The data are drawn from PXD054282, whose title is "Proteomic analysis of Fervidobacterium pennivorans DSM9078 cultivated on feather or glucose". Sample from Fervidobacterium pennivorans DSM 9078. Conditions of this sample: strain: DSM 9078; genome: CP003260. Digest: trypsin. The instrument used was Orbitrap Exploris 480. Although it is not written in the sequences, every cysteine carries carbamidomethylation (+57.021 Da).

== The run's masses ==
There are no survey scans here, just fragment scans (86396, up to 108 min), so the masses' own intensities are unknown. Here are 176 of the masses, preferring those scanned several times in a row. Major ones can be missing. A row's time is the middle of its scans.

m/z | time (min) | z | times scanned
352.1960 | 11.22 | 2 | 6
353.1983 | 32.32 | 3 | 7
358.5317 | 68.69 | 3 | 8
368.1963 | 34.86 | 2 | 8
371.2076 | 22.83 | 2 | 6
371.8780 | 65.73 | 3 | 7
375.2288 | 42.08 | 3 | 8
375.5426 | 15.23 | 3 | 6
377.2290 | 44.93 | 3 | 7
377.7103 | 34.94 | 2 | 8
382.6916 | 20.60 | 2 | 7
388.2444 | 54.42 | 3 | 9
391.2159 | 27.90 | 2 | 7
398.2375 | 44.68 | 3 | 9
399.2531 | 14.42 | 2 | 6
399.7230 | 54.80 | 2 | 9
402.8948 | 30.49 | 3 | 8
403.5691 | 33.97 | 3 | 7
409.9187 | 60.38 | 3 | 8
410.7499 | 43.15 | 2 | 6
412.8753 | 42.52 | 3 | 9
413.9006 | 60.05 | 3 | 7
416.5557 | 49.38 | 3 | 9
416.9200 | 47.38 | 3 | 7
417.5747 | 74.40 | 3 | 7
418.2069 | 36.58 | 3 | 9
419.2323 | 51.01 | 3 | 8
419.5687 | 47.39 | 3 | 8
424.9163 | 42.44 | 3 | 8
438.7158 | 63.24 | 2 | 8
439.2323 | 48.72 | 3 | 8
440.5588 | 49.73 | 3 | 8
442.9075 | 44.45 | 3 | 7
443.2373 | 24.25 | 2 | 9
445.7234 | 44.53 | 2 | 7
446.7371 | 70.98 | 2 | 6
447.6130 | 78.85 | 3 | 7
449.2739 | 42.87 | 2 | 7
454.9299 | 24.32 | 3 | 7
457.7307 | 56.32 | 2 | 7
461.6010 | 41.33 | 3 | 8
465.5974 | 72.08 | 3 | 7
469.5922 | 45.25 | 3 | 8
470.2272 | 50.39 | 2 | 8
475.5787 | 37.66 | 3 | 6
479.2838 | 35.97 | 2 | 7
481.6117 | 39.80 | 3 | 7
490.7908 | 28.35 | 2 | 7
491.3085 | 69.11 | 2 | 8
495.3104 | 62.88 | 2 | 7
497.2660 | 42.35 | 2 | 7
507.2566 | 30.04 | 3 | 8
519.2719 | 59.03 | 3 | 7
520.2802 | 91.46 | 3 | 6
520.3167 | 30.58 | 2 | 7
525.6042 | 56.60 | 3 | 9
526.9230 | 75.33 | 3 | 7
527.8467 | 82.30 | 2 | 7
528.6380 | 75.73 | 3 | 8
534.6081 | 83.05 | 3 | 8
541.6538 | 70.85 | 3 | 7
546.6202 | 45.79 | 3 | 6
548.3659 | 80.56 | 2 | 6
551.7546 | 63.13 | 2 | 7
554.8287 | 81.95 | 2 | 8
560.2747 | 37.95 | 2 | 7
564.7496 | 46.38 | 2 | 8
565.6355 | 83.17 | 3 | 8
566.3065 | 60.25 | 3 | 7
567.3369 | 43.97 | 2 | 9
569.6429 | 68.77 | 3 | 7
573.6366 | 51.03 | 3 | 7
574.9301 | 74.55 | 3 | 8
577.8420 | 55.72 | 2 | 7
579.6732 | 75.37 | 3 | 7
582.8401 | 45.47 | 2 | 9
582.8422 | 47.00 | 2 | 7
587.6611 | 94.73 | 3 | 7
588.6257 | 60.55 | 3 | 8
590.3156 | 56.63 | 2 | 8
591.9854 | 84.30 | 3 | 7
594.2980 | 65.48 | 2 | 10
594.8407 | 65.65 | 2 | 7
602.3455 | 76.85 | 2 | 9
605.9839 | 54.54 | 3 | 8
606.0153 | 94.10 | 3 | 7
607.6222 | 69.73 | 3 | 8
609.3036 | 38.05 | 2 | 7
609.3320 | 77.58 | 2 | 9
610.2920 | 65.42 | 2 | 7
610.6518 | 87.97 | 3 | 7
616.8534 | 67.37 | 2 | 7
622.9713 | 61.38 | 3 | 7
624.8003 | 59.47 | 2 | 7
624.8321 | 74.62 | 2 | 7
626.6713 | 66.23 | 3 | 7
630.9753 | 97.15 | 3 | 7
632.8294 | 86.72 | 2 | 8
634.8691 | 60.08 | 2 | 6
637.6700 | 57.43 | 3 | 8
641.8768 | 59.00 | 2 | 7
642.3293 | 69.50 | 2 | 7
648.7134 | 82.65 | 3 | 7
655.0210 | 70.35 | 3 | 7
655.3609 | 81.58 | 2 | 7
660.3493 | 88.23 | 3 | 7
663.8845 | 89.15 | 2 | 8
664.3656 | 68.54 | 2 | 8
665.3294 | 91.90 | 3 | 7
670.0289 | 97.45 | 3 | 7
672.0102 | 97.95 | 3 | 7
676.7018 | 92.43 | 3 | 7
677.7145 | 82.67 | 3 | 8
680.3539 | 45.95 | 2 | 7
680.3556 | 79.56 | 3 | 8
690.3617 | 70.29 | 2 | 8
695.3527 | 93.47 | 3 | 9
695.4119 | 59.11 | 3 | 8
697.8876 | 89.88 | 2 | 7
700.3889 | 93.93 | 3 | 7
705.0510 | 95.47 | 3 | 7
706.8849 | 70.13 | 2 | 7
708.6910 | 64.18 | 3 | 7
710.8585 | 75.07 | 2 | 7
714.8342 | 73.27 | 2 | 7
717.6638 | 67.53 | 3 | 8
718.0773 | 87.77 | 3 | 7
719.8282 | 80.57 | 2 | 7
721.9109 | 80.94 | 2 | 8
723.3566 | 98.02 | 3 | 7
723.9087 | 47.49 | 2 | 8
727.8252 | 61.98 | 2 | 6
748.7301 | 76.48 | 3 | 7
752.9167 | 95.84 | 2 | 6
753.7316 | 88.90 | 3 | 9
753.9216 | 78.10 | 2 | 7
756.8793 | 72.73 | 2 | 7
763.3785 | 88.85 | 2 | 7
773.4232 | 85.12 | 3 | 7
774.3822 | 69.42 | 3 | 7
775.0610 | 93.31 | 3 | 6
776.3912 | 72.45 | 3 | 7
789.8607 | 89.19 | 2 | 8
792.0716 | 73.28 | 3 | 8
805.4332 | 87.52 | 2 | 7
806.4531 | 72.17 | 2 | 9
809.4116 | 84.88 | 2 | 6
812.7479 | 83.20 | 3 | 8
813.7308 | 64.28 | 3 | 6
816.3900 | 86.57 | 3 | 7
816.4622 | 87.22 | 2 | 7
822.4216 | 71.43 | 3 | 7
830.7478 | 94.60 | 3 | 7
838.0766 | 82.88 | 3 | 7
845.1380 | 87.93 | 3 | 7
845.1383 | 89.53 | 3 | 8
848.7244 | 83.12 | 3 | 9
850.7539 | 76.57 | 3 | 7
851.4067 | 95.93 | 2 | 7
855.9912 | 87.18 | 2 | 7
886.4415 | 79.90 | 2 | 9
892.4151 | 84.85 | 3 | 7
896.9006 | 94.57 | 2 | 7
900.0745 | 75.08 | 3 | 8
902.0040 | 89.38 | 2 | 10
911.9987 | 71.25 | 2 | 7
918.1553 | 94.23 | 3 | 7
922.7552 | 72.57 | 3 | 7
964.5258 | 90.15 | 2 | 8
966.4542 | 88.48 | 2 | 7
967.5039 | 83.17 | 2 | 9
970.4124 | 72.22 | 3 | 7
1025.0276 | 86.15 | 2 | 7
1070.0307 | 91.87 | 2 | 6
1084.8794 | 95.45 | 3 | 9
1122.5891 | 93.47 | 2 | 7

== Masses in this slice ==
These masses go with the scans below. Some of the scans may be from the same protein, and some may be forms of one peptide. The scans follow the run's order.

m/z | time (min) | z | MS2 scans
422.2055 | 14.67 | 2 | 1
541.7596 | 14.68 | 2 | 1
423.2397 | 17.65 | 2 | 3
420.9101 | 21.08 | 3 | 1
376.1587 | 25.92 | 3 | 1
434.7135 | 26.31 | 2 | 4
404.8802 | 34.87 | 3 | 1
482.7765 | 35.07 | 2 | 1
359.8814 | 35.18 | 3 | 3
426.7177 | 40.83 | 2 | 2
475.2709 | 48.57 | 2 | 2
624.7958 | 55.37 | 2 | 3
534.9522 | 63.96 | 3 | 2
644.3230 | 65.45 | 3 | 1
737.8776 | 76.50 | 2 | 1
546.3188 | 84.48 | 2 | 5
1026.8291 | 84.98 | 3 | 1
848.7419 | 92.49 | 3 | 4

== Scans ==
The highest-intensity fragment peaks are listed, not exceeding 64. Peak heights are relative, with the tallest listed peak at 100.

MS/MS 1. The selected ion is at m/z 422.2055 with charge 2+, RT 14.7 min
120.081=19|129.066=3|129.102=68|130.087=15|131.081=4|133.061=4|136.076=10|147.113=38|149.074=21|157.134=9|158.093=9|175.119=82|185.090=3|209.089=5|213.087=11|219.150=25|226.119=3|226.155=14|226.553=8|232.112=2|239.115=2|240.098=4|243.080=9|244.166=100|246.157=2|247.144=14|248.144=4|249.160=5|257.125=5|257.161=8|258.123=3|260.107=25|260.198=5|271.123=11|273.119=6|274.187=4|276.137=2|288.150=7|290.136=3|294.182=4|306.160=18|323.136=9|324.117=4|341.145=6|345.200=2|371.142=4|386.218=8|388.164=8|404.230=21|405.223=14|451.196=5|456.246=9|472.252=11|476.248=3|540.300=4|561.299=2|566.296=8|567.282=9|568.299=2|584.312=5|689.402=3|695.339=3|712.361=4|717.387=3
Top candidate: MQQPDPK
Confidence in the match: 0.99
Alternatives: -
Assigned peaks: y1-H2O at 129.102, y1-NH3 at 130.087, y1 at 147.113, y2-H2O at 226.155, a2 at 232.112, b2-NH3 at 243.080, y2 at 244.166, b2 at 260.107, int(QPD) at 341.145, b3-NH3 at 371.142, b3 at 388.164, y4 at 456.246, y5-H2O at 566.296, y5-NH3 at 567.282, y6-NH3 at 695.339, y6 at 712.361

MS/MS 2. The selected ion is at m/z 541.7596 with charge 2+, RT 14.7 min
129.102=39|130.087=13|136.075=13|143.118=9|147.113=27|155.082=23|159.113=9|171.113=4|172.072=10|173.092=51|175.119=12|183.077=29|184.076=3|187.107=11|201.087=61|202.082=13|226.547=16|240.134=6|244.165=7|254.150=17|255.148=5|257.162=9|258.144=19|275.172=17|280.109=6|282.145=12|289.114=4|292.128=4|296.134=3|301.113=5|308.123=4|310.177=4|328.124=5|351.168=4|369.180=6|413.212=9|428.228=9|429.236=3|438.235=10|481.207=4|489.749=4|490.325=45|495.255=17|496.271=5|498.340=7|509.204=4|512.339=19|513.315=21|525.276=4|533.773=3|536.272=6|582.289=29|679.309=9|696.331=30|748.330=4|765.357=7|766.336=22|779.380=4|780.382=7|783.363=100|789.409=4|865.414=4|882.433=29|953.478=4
Top candidate: EAVSNSGYQK
Confidence in the match: 0.99
Alternatives: -
Assigned peaks: y1-H2O at 129.102, y1-NH3 at 130.087, immonium Y at 136.075, int(AV-CO) at 143.118, y1 at 147.113, int(VS-CO) at 159.113, int(AV) at 171.113, a2 at 173.092, b2-H2O at 183.077, int(VS) at 187.107, b2 at 201.087, int(SN) at 202.082, y2-H2O at 257.162, y2-NH3 at 258.144, y2 at 275.172, b3-H2O at 282.145, int(SNS) at 289.114, int(YQ) at 292.128, int(SGY) at 308.123, b4-H2O at 369.180, y3 at 438.235, y4 at 495.255, y5 at 582.289, y6-NH3 at 679.309, y6 at 696.331, y7-H2O at 765.357, y7-NH3 at 766.336, y7 at 783.363, y8 at 882.433, y9 at 953.478

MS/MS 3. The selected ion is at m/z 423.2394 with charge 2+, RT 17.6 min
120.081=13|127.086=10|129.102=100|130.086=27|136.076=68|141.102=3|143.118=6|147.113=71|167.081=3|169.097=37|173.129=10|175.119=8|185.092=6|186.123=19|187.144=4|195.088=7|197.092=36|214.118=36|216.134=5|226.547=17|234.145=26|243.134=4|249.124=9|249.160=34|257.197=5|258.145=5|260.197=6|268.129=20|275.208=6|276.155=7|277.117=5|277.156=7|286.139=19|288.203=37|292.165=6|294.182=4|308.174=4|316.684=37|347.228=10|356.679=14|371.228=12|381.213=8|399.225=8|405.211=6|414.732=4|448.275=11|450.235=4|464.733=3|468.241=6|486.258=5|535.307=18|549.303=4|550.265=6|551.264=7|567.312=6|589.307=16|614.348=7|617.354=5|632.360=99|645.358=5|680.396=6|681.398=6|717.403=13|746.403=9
Top candidate: VNPSTISK
Confidence in the match: 0.99
Alternatives: -
Assigned peaks: y1-H2O at 129.102, y1-NH3 at 130.086, y1 at 147.113, int(PS-H2O) at 167.081, int(PS) at 185.092, a2 at 186.123, b2-NH3 at 197.092, b2 at 214.118, y2-H2O at 216.134, y2 at 234.145, int(PST-H2O) at 268.129, int(PST) at 286.139, y6-NH3++ at 308.174, y6++ at 316.684, y3 at 347.228, int(PSTI) at 399.225, y4 at 448.275, int(PSTIS) at 486.258, y5 at 535.307, y6-H2O at 614.348, y6 at 632.360, y7 at 746.403

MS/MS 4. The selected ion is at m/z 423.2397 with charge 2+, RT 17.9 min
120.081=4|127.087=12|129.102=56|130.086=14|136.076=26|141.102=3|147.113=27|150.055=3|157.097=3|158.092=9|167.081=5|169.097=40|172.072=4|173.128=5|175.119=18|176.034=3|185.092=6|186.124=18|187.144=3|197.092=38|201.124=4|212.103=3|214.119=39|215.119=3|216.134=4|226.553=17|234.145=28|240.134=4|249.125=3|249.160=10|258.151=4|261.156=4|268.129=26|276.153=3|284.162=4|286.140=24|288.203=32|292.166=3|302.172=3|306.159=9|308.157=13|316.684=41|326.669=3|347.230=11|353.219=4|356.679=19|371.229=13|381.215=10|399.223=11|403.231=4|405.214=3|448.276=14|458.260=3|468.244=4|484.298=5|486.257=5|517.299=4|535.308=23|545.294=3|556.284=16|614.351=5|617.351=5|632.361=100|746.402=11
The same precursor as scan 3 and at about the same time. Shared peaks include scan 3's y1, y2, y3, y4, y5, y6, y6++ and y7.
Top candidate: VNPSTISK
Confidence in the match: 0.99
Alternatives: -
Assigned peaks: y1-H2O at 129.102, y1-NH3 at 130.086, y1 at 147.113, int(PS-CO) at 157.097, int(PS-H2O) at 167.081, int(IS-CO) at 173.128, int(PS) at 185.092, a2 at 186.124, b2-NH3 at 197.092, int(IS) at 201.124, int(NP) at 212.103, b2 at 214.119, y2-H2O at 216.134, y2 at 234.145, int(PST-H2O) at 268.129, int(STI-H2O) at 284.162, int(PST) at 286.140, int(STI) at 302.172, y6++ at 316.684, y3 at 347.230, int(PSTI) at 399.223, y4 at 448.276, int(PSTIS) at 486.257, y5-H2O at 517.299, y5 at 535.308, y6-H2O at 614.351, y6 at 632.361, y7 at 746.402

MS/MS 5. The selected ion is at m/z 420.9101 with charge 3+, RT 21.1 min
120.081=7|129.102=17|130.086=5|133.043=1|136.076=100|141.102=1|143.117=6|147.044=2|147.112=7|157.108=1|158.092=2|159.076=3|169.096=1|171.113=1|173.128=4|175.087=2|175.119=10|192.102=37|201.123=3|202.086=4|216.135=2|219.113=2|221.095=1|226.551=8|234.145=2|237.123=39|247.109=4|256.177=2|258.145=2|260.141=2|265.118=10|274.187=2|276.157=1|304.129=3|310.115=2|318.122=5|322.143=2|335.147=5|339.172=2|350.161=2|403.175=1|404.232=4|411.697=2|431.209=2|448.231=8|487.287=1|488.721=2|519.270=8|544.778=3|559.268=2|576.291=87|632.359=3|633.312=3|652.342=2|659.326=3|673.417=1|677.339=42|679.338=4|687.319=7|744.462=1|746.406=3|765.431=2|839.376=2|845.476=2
Against scan 4, the neutral mass is about 415.24 Da heavier. Recurring here: that scan's y1, y2, y6 and y7.
Top candidate: ISSKVNPSTISK
Confidence in the match: 0.90
Alternatives: -
Assigned peaks: y1-H2O at 129.102, y1-NH3 at 130.086, y1 at 147.112, a2 at 173.128, b2 at 201.123, y2-H2O at 216.135, y2 at 234.145, y9++ at 487.287, y6 at 632.359, y7 at 746.406, y8 at 845.476
Likely also present: YTGALCR (2+), giving y1 at 175.119, b2 at 265.118, y2 at 335.147, y3 at 448.231, y4 at 519.270, y5 at 576.291, y6 at 677.339

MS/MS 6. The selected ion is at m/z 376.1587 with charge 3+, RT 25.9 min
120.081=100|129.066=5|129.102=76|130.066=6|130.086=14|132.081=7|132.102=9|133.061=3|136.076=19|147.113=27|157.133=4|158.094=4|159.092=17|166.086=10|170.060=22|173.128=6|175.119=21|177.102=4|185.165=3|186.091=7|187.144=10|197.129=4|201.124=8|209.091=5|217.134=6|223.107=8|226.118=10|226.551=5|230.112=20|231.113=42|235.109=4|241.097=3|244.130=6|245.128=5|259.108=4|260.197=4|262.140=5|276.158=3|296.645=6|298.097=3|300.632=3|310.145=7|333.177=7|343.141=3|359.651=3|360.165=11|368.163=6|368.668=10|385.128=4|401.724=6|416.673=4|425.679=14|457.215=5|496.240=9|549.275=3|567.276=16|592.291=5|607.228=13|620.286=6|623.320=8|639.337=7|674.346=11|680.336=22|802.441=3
Top candidate: EFDKSCHGF
Confidence in the match: 0.95
Alternatives: -
Assigned peaks: immonium F at 120.081, y1 at 166.086, y2 at 223.107, b2-H2O at 259.108, y6-NH3++ at 359.651, y3 at 360.165, y6++ at 368.163, int(SCH) at 385.128, y7-H2O++ at 416.673, y7++ at 425.679, y5 at 607.228

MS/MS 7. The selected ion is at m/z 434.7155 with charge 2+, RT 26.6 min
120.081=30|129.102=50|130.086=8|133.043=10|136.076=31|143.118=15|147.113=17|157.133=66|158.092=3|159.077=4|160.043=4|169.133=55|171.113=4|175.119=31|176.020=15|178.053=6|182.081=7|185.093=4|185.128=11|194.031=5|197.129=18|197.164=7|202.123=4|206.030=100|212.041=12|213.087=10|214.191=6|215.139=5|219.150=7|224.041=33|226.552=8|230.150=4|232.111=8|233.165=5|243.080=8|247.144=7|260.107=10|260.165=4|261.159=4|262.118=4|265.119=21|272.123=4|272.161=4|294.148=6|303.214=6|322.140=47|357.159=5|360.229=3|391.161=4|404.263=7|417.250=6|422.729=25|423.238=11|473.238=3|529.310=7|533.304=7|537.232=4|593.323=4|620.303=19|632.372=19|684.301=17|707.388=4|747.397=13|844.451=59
Top candidate: AIFNEM(+15.99)K
Confidence in the match: 0.95
Alternatives: -
Assigned peaks: immonium F at 120.081, y1-H2O at 129.102, y1-NH3 at 130.086, y1 at 147.113, a2 at 157.133, b2 at 185.128, y2-CH4SO at 230.150, y2 at 294.148, y4-CH4SO at 473.238, y4 at 537.232, y5-CH4SO at 620.303, y5 at 684.301

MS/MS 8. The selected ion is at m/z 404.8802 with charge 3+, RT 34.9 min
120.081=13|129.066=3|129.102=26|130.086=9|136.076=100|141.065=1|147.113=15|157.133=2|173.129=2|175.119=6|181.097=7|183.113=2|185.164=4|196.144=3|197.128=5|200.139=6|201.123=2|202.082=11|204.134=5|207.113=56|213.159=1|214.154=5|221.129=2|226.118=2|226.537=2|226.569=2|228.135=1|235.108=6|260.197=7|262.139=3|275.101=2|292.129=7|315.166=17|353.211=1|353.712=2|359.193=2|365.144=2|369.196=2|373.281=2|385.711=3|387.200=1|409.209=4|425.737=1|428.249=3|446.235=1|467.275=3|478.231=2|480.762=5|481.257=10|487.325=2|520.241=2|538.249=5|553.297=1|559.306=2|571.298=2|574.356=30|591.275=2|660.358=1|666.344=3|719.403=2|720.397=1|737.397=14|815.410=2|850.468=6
Top candidate: AYQIAKEFDK
Confidence in the match: 0.99
Alternatives: -
Assigned peaks: immonium F at 120.081, y1-H2O at 129.102, y1-NH3 at 130.086, immonium Y at 136.076, y1 at 147.113, int(AK) at 200.139, a2 at 207.113, b2 at 235.108, y2 at 262.139, int(YQ) at 292.129, y6++ at 369.196, y3 at 409.209, y7++ at 425.737, y8-H2O++ at 480.762, y8-NH3++ at 481.257, y4-H2O at 520.241, y4 at 538.249, y9++ at 571.298, y5 at 666.344, y7 at 850.468

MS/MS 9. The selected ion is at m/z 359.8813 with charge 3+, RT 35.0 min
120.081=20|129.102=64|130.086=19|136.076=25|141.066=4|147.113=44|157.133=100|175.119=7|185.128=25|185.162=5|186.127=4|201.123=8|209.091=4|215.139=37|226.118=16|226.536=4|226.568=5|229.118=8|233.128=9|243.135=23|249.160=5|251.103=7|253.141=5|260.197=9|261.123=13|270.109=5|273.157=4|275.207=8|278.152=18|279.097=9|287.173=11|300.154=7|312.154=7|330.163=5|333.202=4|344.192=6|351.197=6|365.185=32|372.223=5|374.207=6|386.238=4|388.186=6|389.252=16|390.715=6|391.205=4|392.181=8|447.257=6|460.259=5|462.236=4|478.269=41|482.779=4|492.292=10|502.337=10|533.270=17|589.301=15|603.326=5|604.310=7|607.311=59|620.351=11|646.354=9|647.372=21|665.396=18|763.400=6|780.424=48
Top candidate: IAIDYINKK
Confidence in the match: 0.99
Alternatives: -
Assigned peaks: y1-H2O at 129.102, y1-NH3 at 130.086, immonium Y at 136.076, y1 at 147.113, a2 at 157.133, b2 at 185.128, y2 at 275.207, int(AID) at 300.154, y5++ at 333.202, y3-NH3 at 372.223, y3 at 389.252, y6++ at 390.715, int(IDY) at 392.181, y7++ at 447.257, y8++ at 482.779, y4 at 502.337, y5 at 665.396, y6-NH3 at 763.400, y6 at 780.424

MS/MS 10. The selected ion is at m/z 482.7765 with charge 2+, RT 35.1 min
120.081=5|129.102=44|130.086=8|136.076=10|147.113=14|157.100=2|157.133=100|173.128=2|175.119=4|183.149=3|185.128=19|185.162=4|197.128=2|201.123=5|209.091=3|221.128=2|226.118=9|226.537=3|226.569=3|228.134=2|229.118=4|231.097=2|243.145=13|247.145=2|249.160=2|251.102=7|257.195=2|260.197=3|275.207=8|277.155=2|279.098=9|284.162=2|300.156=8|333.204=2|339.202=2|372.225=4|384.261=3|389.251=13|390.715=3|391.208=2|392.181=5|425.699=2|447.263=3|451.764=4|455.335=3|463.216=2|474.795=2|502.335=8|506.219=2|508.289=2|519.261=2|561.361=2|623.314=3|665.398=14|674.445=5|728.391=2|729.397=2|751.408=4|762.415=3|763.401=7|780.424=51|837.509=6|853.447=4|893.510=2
Relative to scan 9, the neutral mass is about 113.08 Da lighter. The peaks in common include that scan's y2, y3, y4, y5, y5++, y6, y6++ and y7++.
Top candidate: AIDYINKK
Confidence in the match: 0.99
Alternatives: -
Assigned peaks: y1-H2O at 129.102, y1-NH3 at 130.086, immonium Y at 136.076, y1 at 147.113, a2 at 157.133, b2 at 185.128, int(ID-CO) at 201.123, int(IN) at 228.134, int(ID) at 229.118, int(NK) at 243.145, int(YI-CO) at 249.160, int(DY-CO) at 251.102, y2-H2O at 257.195, y2 at 275.207, int(YI) at 277.155, int(DY) at 279.098, b3 at 300.156, y5++ at 333.204, y3-NH3 at 372.225, y3 at 389.251, y6++ at 390.715, int(IDY) at 392.181, y7++ at 447.263, b4 at 463.216, y4 at 502.335, y5 at 665.398, y6-H2O at 762.415, y6-NH3 at 763.401, y6 at 780.424, y7 at 893.510

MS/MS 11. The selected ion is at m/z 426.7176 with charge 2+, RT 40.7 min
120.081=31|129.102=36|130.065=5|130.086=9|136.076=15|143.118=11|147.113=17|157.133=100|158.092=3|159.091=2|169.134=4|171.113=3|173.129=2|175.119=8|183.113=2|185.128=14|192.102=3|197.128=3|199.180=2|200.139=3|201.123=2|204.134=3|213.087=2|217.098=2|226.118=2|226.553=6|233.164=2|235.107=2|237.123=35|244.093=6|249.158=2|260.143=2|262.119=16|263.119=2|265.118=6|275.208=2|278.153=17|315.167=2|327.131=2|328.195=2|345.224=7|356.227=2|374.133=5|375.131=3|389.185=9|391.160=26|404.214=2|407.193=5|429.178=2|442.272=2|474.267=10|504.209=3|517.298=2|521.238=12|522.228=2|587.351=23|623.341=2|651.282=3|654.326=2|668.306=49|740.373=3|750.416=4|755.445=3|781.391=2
Compared with scan 7, this peptide measures about 16.00 Da lighter. Recurring here: scan 7's b2 and y1. Shifted by that mass: that scan's y2 to 278.153, y4 to 521.238, y5 to 668.306.
Top candidate: AIFNEMK
Confidence in the match: 0.99
Alternatives: -
Assigned peaks: immonium F at 120.081, y1-H2O at 129.102, y1-NH3 at 130.086, y1 at 147.113, a2 at 157.133, b2 at 185.128, int(NE) at 244.093, y2-H2O at 260.143, int(FN) at 262.119, y2 at 278.153, int(NEM) at 375.131, y3-H2O at 389.185, int(FNE) at 391.160, y3 at 407.193, y4-NH3 at 504.209, y4 at 521.238, y5-NH3 at 651.282, y5 at 668.306, y6 at 781.391

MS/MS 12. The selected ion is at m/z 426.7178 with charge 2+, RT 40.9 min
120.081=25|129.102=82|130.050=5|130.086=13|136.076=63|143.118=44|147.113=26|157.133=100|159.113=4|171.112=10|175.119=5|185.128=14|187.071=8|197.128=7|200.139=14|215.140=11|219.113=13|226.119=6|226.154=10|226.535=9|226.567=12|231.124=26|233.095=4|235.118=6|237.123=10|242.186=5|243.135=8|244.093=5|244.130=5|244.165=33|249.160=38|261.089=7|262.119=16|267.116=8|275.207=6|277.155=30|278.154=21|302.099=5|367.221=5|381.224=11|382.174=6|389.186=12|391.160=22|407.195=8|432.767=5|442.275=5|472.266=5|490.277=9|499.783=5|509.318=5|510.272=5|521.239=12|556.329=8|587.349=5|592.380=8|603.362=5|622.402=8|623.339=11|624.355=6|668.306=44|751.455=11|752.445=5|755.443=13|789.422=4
Same precursor as scan 11 and at about the same time. The peaks in common include scan 11's b2, y1, y2, y3, y4 and y5.
Top candidate: AIFNEMK
Confidence in the match: 0.99
Alternatives: -
Assigned peaks: immonium F at 120.081, y1-H2O at 129.102, y1-NH3 at 130.086, y1 at 147.113, a2 at 157.133, b2 at 185.128, y2 at 278.154, y3-H2O at 389.186, int(FNE) at 391.160, y3 at 407.195, y4 at 521.239, y5 at 668.306

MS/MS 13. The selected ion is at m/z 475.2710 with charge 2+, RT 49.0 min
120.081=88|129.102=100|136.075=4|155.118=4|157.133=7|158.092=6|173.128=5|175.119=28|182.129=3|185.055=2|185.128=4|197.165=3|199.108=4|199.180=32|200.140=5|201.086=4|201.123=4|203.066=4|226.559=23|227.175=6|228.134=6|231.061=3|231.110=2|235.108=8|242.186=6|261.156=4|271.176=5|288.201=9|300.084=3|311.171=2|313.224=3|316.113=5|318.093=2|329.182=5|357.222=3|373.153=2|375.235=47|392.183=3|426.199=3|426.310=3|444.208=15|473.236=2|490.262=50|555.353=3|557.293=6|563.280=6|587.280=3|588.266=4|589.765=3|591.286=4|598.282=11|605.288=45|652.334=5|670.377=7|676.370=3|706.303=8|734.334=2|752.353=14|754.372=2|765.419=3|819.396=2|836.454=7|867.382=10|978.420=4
Relative to scan 9, the neutral mass is about 128.09 Da lighter. Recurring here: scan 9's b2. Shifted by that mass: scan 9's y3 to 261.156 (y2 here), y6 to 652.334 (y5 here).
Top candidate: IAIDYINK
Confidence in the match: 0.90
Alternatives: -
Assigned peaks: y1-H2O at 129.102, immonium Y at 136.075, a2 at 157.133, b2 at 185.128, y2 at 261.156, y5 at 652.334, y6 at 765.419, y7 at 836.454

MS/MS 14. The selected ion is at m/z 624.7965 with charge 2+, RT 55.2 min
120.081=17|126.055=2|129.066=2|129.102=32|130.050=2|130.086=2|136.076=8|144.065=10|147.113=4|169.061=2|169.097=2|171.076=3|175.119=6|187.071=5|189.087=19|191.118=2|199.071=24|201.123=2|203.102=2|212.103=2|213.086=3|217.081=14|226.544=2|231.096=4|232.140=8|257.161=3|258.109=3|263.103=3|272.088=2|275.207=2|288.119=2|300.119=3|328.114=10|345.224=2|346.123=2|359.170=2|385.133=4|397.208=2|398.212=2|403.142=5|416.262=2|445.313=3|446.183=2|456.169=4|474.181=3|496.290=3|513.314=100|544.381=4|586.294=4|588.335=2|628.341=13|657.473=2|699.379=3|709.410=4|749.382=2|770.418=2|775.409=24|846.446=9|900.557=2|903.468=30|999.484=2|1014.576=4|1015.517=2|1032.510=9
Top candidate: DTEGAFDPALGR
Confidence in the match: 0.99
Alternatives: -
Assigned peaks: immonium F at 120.081, int(GA) at 129.066, int(EG-H2O) at 169.061, int(PA) at 169.097, y1 at 175.119, int(EG) at 187.071, a2 at 189.087, b2-H2O at 199.071, int(TE-CO) at 203.102, int(DP) at 213.086, b2 at 217.081, int(TE) at 231.096, y2 at 232.140, int(EGA) at 258.109, int(FD) at 263.103, int(TEG) at 288.119, b3-H2O at 328.114, y3 at 345.224, b3 at 346.123, b4-H2O at 385.133, int(DPAL) at 397.208, b4 at 403.142, y4 at 416.262, b5-H2O at 456.169, b5 at 474.181, y5-NH3 at 496.290, y5 at 513.314, y6 at 628.341, y7 at 775.409, y8 at 846.446, y9 at 903.468, y10 at 1032.510
Likely also present: RLNSDLANDYGNLLHR (3+), giving b5 at 586.294, b6 at 699.379, y6 at 709.410, b7 at 770.418, b9 at 999.484

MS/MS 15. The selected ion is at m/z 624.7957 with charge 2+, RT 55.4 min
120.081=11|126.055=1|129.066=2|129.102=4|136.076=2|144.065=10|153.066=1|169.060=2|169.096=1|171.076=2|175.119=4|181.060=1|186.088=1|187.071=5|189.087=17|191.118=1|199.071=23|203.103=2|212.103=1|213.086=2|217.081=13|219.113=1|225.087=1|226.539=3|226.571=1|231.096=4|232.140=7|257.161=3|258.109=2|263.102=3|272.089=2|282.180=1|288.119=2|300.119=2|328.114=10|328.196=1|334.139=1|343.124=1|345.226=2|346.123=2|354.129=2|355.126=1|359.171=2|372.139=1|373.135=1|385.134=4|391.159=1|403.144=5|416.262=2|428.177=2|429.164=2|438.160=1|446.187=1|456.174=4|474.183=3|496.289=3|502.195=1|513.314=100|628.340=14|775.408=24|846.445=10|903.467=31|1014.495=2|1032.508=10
Same precursor as scan 14 and at about the same time. The peaks in common include that scan's y3, y4, y5, y6, y7, y8, y9 and y10.
Top candidate: DTEGAFDPALGR
Confidence in the match: 0.99
Alternatives: -
Assigned peaks: immonium F at 120.081, int(GA) at 129.066, int(EG-H2O) at 169.060, int(PA) at 169.096, y1 at 175.119, int(EG) at 187.071, a2 at 189.087, int(AF-CO) at 191.118, b2-H2O at 199.071, int(TE-CO) at 203.103, int(DP) at 213.086, b2 at 217.081, int(AF) at 219.113, int(TE) at 231.096, y2 at 232.140, int(EGA) at 258.109, int(FD) at 263.102, int(PAL) at 282.180, int(TEG) at 288.119, b3-H2O at 328.114, y3-NH3 at 328.196, int(AFD) at 334.139, y3 at 345.226, b3 at 346.123, b4-H2O at 385.134, int(GAFD) at 391.159, b4 at 403.144, y4 at 416.262, a5 at 446.187, b5-H2O at 456.174, b5 at 474.183, y5-NH3 at 496.289, y5 at 513.314, y6 at 628.340, y7 at 775.408, y8 at 846.445, y9 at 903.467, y10-H2O at 1014.495, y10 at 1032.508

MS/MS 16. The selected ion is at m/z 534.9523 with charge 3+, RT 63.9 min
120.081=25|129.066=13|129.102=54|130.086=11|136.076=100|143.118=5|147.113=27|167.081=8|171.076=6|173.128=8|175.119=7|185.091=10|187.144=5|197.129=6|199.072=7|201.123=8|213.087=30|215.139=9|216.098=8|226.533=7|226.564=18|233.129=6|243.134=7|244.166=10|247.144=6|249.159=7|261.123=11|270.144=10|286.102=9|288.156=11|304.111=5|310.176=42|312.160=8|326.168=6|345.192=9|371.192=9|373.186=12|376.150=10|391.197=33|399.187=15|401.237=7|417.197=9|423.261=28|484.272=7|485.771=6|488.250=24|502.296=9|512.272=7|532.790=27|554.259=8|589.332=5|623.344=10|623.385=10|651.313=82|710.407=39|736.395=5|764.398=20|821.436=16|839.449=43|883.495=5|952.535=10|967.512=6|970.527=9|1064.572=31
Top candidate: KFDPYIESSIIYK
Confidence in the match: 0.99
Alternatives: -
Assigned peaks: immonium F at 120.081, y1-H2O at 129.102, y1-NH3 at 130.086, immonium Y at 136.076, y1 at 147.113, int(SI-CO) at 173.128, int(DP-CO) at 185.091, int(SI) at 201.123, int(DP) at 213.087, int(IE-CO) at 215.139, int(PY-CO) at 233.129, int(IE) at 243.134, int(PY) at 261.123, int(SSI-H2O) at 270.144, int(SSI) at 288.156, y2 at 310.176, b3-H2O at 373.186, int(DPY) at 376.150, b3 at 391.197, int(SSII) at 401.237, int(IESS) at 417.197, y3 at 423.261, b4 at 488.250, b5 at 651.313, y6 at 710.407, b6 at 764.398, y7-H2O at 821.436, y7 at 839.449, y8 at 952.535

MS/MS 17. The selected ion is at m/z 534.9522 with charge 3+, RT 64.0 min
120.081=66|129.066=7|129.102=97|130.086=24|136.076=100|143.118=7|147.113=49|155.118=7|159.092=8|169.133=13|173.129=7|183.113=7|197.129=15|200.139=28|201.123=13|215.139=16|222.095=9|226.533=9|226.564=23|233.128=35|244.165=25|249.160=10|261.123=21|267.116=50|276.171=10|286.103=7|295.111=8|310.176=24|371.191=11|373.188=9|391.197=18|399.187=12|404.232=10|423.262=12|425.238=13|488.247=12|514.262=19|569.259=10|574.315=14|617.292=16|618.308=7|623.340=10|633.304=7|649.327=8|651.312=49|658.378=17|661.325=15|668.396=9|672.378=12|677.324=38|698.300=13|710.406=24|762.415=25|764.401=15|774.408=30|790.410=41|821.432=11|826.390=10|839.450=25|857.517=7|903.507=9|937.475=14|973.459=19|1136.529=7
The same precursor as scan 16 and at about the same time. Shared peaks include scan 16's b4, b5, b6, y1, y2, y3, y6 and y7.
Top candidate: KFDPYIESSIIYK
Confidence in the match: 0.99
Alternatives: -
Assigned peaks: immonium F at 120.081, y1-H2O at 129.102, y1-NH3 at 130.086, immonium Y at 136.076, y1 at 147.113, b2 at 276.171, y2 at 310.176, b3-H2O at 373.188, b3 at 391.197, y3 at 423.262, b4 at 488.247, b5-H2O at 633.304, b5 at 651.312, y6 at 710.406, b6 at 764.401, y7-H2O at 821.432, y7 at 839.450

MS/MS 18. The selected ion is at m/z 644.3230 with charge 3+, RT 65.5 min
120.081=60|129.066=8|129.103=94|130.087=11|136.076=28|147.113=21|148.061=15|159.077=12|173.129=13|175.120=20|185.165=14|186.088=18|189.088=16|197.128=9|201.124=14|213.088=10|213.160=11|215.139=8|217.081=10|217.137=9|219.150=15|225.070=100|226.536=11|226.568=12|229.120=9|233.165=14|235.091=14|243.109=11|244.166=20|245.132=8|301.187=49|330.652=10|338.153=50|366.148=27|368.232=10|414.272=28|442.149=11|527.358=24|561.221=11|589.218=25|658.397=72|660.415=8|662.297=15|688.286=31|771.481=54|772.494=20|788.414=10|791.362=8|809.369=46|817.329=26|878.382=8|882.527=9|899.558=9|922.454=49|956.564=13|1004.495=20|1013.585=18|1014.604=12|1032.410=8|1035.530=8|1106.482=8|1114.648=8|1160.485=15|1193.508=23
Top candidate: SCHGFVETGGQIMILGPK
Confidence in the match: 0.99
Alternatives: -
Assigned peaks: immonium F at 120.081, y1-H2O at 129.103, y1-NH3 at 130.087, y1 at 147.113, int(TG) at 159.077, int(GQ) at 186.088, int(VE-CO) at 201.124, int(IM-CO) at 217.137, int(VE) at 229.120, int(GGQ) at 243.109, y2 at 244.166, int(IM) at 245.132, y3 at 301.187, y4 at 414.272, b4 at 442.149, y5 at 527.358, a5 at 561.221, b5 at 589.218, y6 at 658.397, b6 at 688.286, y7 at 771.481, b7 at 817.329, y8-NH3 at 882.527, y17++ at 922.454, y9 at 956.564, y10 at 1013.585, b10 at 1032.410, y11 at 1114.648, b11 at 1160.485

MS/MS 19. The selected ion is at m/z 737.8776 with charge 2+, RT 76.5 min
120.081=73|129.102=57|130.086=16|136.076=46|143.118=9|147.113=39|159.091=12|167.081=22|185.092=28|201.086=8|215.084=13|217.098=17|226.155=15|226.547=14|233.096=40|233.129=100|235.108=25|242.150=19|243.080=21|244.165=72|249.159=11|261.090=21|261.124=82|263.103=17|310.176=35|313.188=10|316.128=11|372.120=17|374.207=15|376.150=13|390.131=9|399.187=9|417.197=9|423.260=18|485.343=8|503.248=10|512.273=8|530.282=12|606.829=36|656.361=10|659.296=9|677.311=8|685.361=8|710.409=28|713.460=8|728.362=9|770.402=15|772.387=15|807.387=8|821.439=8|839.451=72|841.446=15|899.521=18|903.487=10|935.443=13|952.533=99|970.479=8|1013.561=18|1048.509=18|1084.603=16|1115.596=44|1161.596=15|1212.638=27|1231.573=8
Against scan 17, the neutral mass is about 128.09 Da lighter. The peaks in common include scan 17's y1, y2, y3, y6 and y7. Shifted by that mass: that scan's b3 to 263.103 (b2 here).
Top candidate: FDPYIESSIIYK
Confidence in the match: 0.99
Alternatives: -
Assigned peaks: immonium F at 120.081, y1-H2O at 129.102, y1-NH3 at 130.086, immonium Y at 136.076, y1 at 147.113, a2 at 235.108, b2 at 263.103, y2 at 310.176, int(PYI) at 374.207, int(DPY) at 376.150, int(IESS) at 417.197, y3 at 423.260, int(PYIE) at 503.248, y10++ at 606.829, int(PYIESS) at 677.311, y6 at 710.409, y7-H2O at 821.439, y7 at 839.451, y8 at 952.533, y9 at 1115.596

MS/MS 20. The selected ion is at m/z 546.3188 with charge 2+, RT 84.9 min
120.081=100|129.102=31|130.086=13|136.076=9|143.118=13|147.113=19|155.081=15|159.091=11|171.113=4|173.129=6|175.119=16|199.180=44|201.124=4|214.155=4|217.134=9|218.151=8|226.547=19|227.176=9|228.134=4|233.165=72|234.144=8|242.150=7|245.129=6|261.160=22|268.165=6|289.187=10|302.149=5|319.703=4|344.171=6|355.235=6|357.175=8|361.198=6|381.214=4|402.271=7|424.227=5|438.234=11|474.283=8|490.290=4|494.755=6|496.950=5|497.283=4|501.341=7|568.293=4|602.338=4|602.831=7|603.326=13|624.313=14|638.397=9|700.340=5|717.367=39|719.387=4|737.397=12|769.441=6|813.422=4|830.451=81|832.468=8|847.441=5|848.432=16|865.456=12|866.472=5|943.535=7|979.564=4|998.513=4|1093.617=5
Top candidate: LIQLWGFSK
Confidence in the match: 0.90
Alternatives: -
Assigned peaks: immonium F at 120.081, y1-H2O at 129.102, y1-NH3 at 130.086, y1 at 147.113, immonium W at 159.091, a2 at 199.180, b2 at 227.176, y2 at 234.144, b3 at 355.235, y3 at 381.214, y7-H2O++ at 424.227, y4 at 438.234, y5 at 624.313, y6-H2O at 719.387, y6 at 737.397, y7-H2O at 847.441, y7-NH3 at 848.432, y7 at 865.456

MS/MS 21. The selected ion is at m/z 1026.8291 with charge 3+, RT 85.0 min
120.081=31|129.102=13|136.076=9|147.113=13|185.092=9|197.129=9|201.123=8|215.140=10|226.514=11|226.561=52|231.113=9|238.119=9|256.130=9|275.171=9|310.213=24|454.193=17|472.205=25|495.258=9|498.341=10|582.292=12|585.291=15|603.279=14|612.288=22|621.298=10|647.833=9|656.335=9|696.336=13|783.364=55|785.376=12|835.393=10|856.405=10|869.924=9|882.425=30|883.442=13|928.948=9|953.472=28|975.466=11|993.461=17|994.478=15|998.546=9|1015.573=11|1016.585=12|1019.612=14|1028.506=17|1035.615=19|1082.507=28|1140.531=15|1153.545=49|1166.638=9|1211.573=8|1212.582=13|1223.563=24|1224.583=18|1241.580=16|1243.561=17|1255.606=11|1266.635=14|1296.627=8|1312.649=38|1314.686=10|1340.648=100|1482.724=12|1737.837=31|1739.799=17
Top candidate: FTEREATGTFTVPSASEIAEAVSNSGYQK with an M+1 precursor
Confidence in the match: 0.99
Alternatives: -
Assigned peaks: immonium F at 120.081, y1-H2O at 129.102, immonium Y at 136.076, y1 at 147.113, int(PS) at 185.092, int(VP) at 197.129, int(TV) at 201.123, b2-H2O at 231.113, int(PSA-H2O) at 238.119, int(PSA) at 256.130, y2 at 275.171, int(PSASE) at 472.205, y4 at 495.258, y5 at 582.292, int(PSASEI) at 585.291, b11-H2O++ at 612.288, b11++ at 621.298, y6 at 696.336, y7 at 783.364, b7 at 835.393, y8 at 882.425, y9 at 953.472, b9-H2O at 975.466, b9 at 993.461, y10 at 1082.507, b10 at 1140.531, y11 at 1153.545, b11-H2O at 1223.563, b11 at 1241.580, y12 at 1266.635, a12 at 1312.649, b12 at 1340.648, y14 at 1482.724, y17 at 1737.837

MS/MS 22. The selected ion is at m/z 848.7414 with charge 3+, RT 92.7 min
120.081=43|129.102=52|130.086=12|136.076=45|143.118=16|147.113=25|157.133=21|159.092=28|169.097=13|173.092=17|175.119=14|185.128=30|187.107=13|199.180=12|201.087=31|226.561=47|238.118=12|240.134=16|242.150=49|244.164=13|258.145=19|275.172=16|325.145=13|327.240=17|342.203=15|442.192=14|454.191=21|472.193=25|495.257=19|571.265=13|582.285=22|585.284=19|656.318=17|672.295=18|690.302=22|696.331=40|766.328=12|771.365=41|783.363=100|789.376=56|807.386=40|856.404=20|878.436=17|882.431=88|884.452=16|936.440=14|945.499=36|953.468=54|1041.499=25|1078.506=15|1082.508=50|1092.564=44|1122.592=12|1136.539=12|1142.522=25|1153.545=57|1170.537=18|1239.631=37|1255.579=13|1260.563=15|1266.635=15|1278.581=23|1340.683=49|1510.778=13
Compared with scan 2, the neutral mass is about 1461.70 Da heavier. Recurring here: that scan's y1, y2, y4, y5, y6, y7, y8 and y9.
Top candidate: EATGTFTVPSASEIAEAVSNSGYQK
Confidence in the match: 0.99
Alternatives: -
Assigned peaks: immonium F at 120.081, y1-H2O at 129.102, y1-NH3 at 130.086, immonium Y at 136.076, y1 at 147.113, int(IA-CO) at 157.133, int(VS-H2O) at 169.097, a2 at 173.092, int(IA) at 185.128, int(VS) at 187.107, b2 at 201.087, y2-NH3 at 258.145, y2 at 275.172, b5-H2O at 442.192, y4 at 495.257, y5 at 582.285, int(PSASEI) at 585.284, b7-H2O at 690.302, y6 at 696.331, y7-NH3 at 766.328, y7 at 783.363, b8-H2O at 789.376, b8 at 807.386, y8 at 882.431, y9-NH3 at 936.440, y9 at 953.468, y10 at 1082.508, y11 at 1153.545, b13-H2O at 1260.563, y12 at 1266.635, b13 at 1278.581

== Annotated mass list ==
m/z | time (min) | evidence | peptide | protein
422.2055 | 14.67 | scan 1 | MQQPDPK | FAD:protein FMN transferase (H9UCF4)
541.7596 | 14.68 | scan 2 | EAVSNSGYQK | FAD:protein FMN transferase (H9UCF4)
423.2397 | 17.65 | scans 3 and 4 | VNPSTISK | FAD:protein FMN transferase (H9UCF4)
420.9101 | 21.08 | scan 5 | ISSKVNPSTISK | FAD:protein FMN transferase (H9UCF4)
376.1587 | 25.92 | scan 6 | EFDKSCHGF | FAD:protein FMN transferase (H9UCF4)
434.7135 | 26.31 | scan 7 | AIFNEM(+15.99)K | FAD:protein FMN transferase (H9UCF4)
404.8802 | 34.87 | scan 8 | AYQIAKEFDK | FAD:protein FMN transferase (H9UCF4)
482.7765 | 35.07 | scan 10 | AIDYINKK | FAD:protein FMN transferase (H9UCF4)
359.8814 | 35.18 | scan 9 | IAIDYINKK | FAD:protein FMN transferase (H9UCF4)
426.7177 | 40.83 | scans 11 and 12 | AIFNEMK | FAD:protein FMN transferase (H9UCF4)
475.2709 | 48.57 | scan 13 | IAIDYINK | FAD:protein FMN transferase (H9UCF4)
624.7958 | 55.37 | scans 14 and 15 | DTEGAFDPALGR | FAD:protein FMN transferase (H9UCF4)
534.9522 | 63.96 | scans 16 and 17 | KFDPYIESSIIYK | FAD:protein FMN transferase (H9UCF4)
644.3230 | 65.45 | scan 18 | SCHGFVETGGQIMILGPK | FAD:protein FMN transferase (H9UCF4)
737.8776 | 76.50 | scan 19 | FDPYIESSIIYK | FAD:protein FMN transferase (H9UCF4)
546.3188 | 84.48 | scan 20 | LIQLWGFSK | FAD:protein FMN transferase (H9UCF4)
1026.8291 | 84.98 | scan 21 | FTEREATGTFTVPSASEIAEAVSNSGYQK with an M+1 precursor | FAD:protein FMN transferase (H9UCF4)
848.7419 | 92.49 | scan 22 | EATGTFTVPSASEIAEAVSNSGYQK | FAD:protein FMN transferase (H9UCF4)

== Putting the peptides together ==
- Scans 1, 2, 3, 4, 5, 6, 7, 8, 9, 10, 11, 12, 13, 14, 15, 16, 17, 18, 19, 20, 21 and 22: 17 peptides of FAD:protein FMN transferase (Ferpe_1092, H9UCF4). These scans cover residues 1-7, 58-76, 81-93, 120-178 and 200-227 of its 355 residues.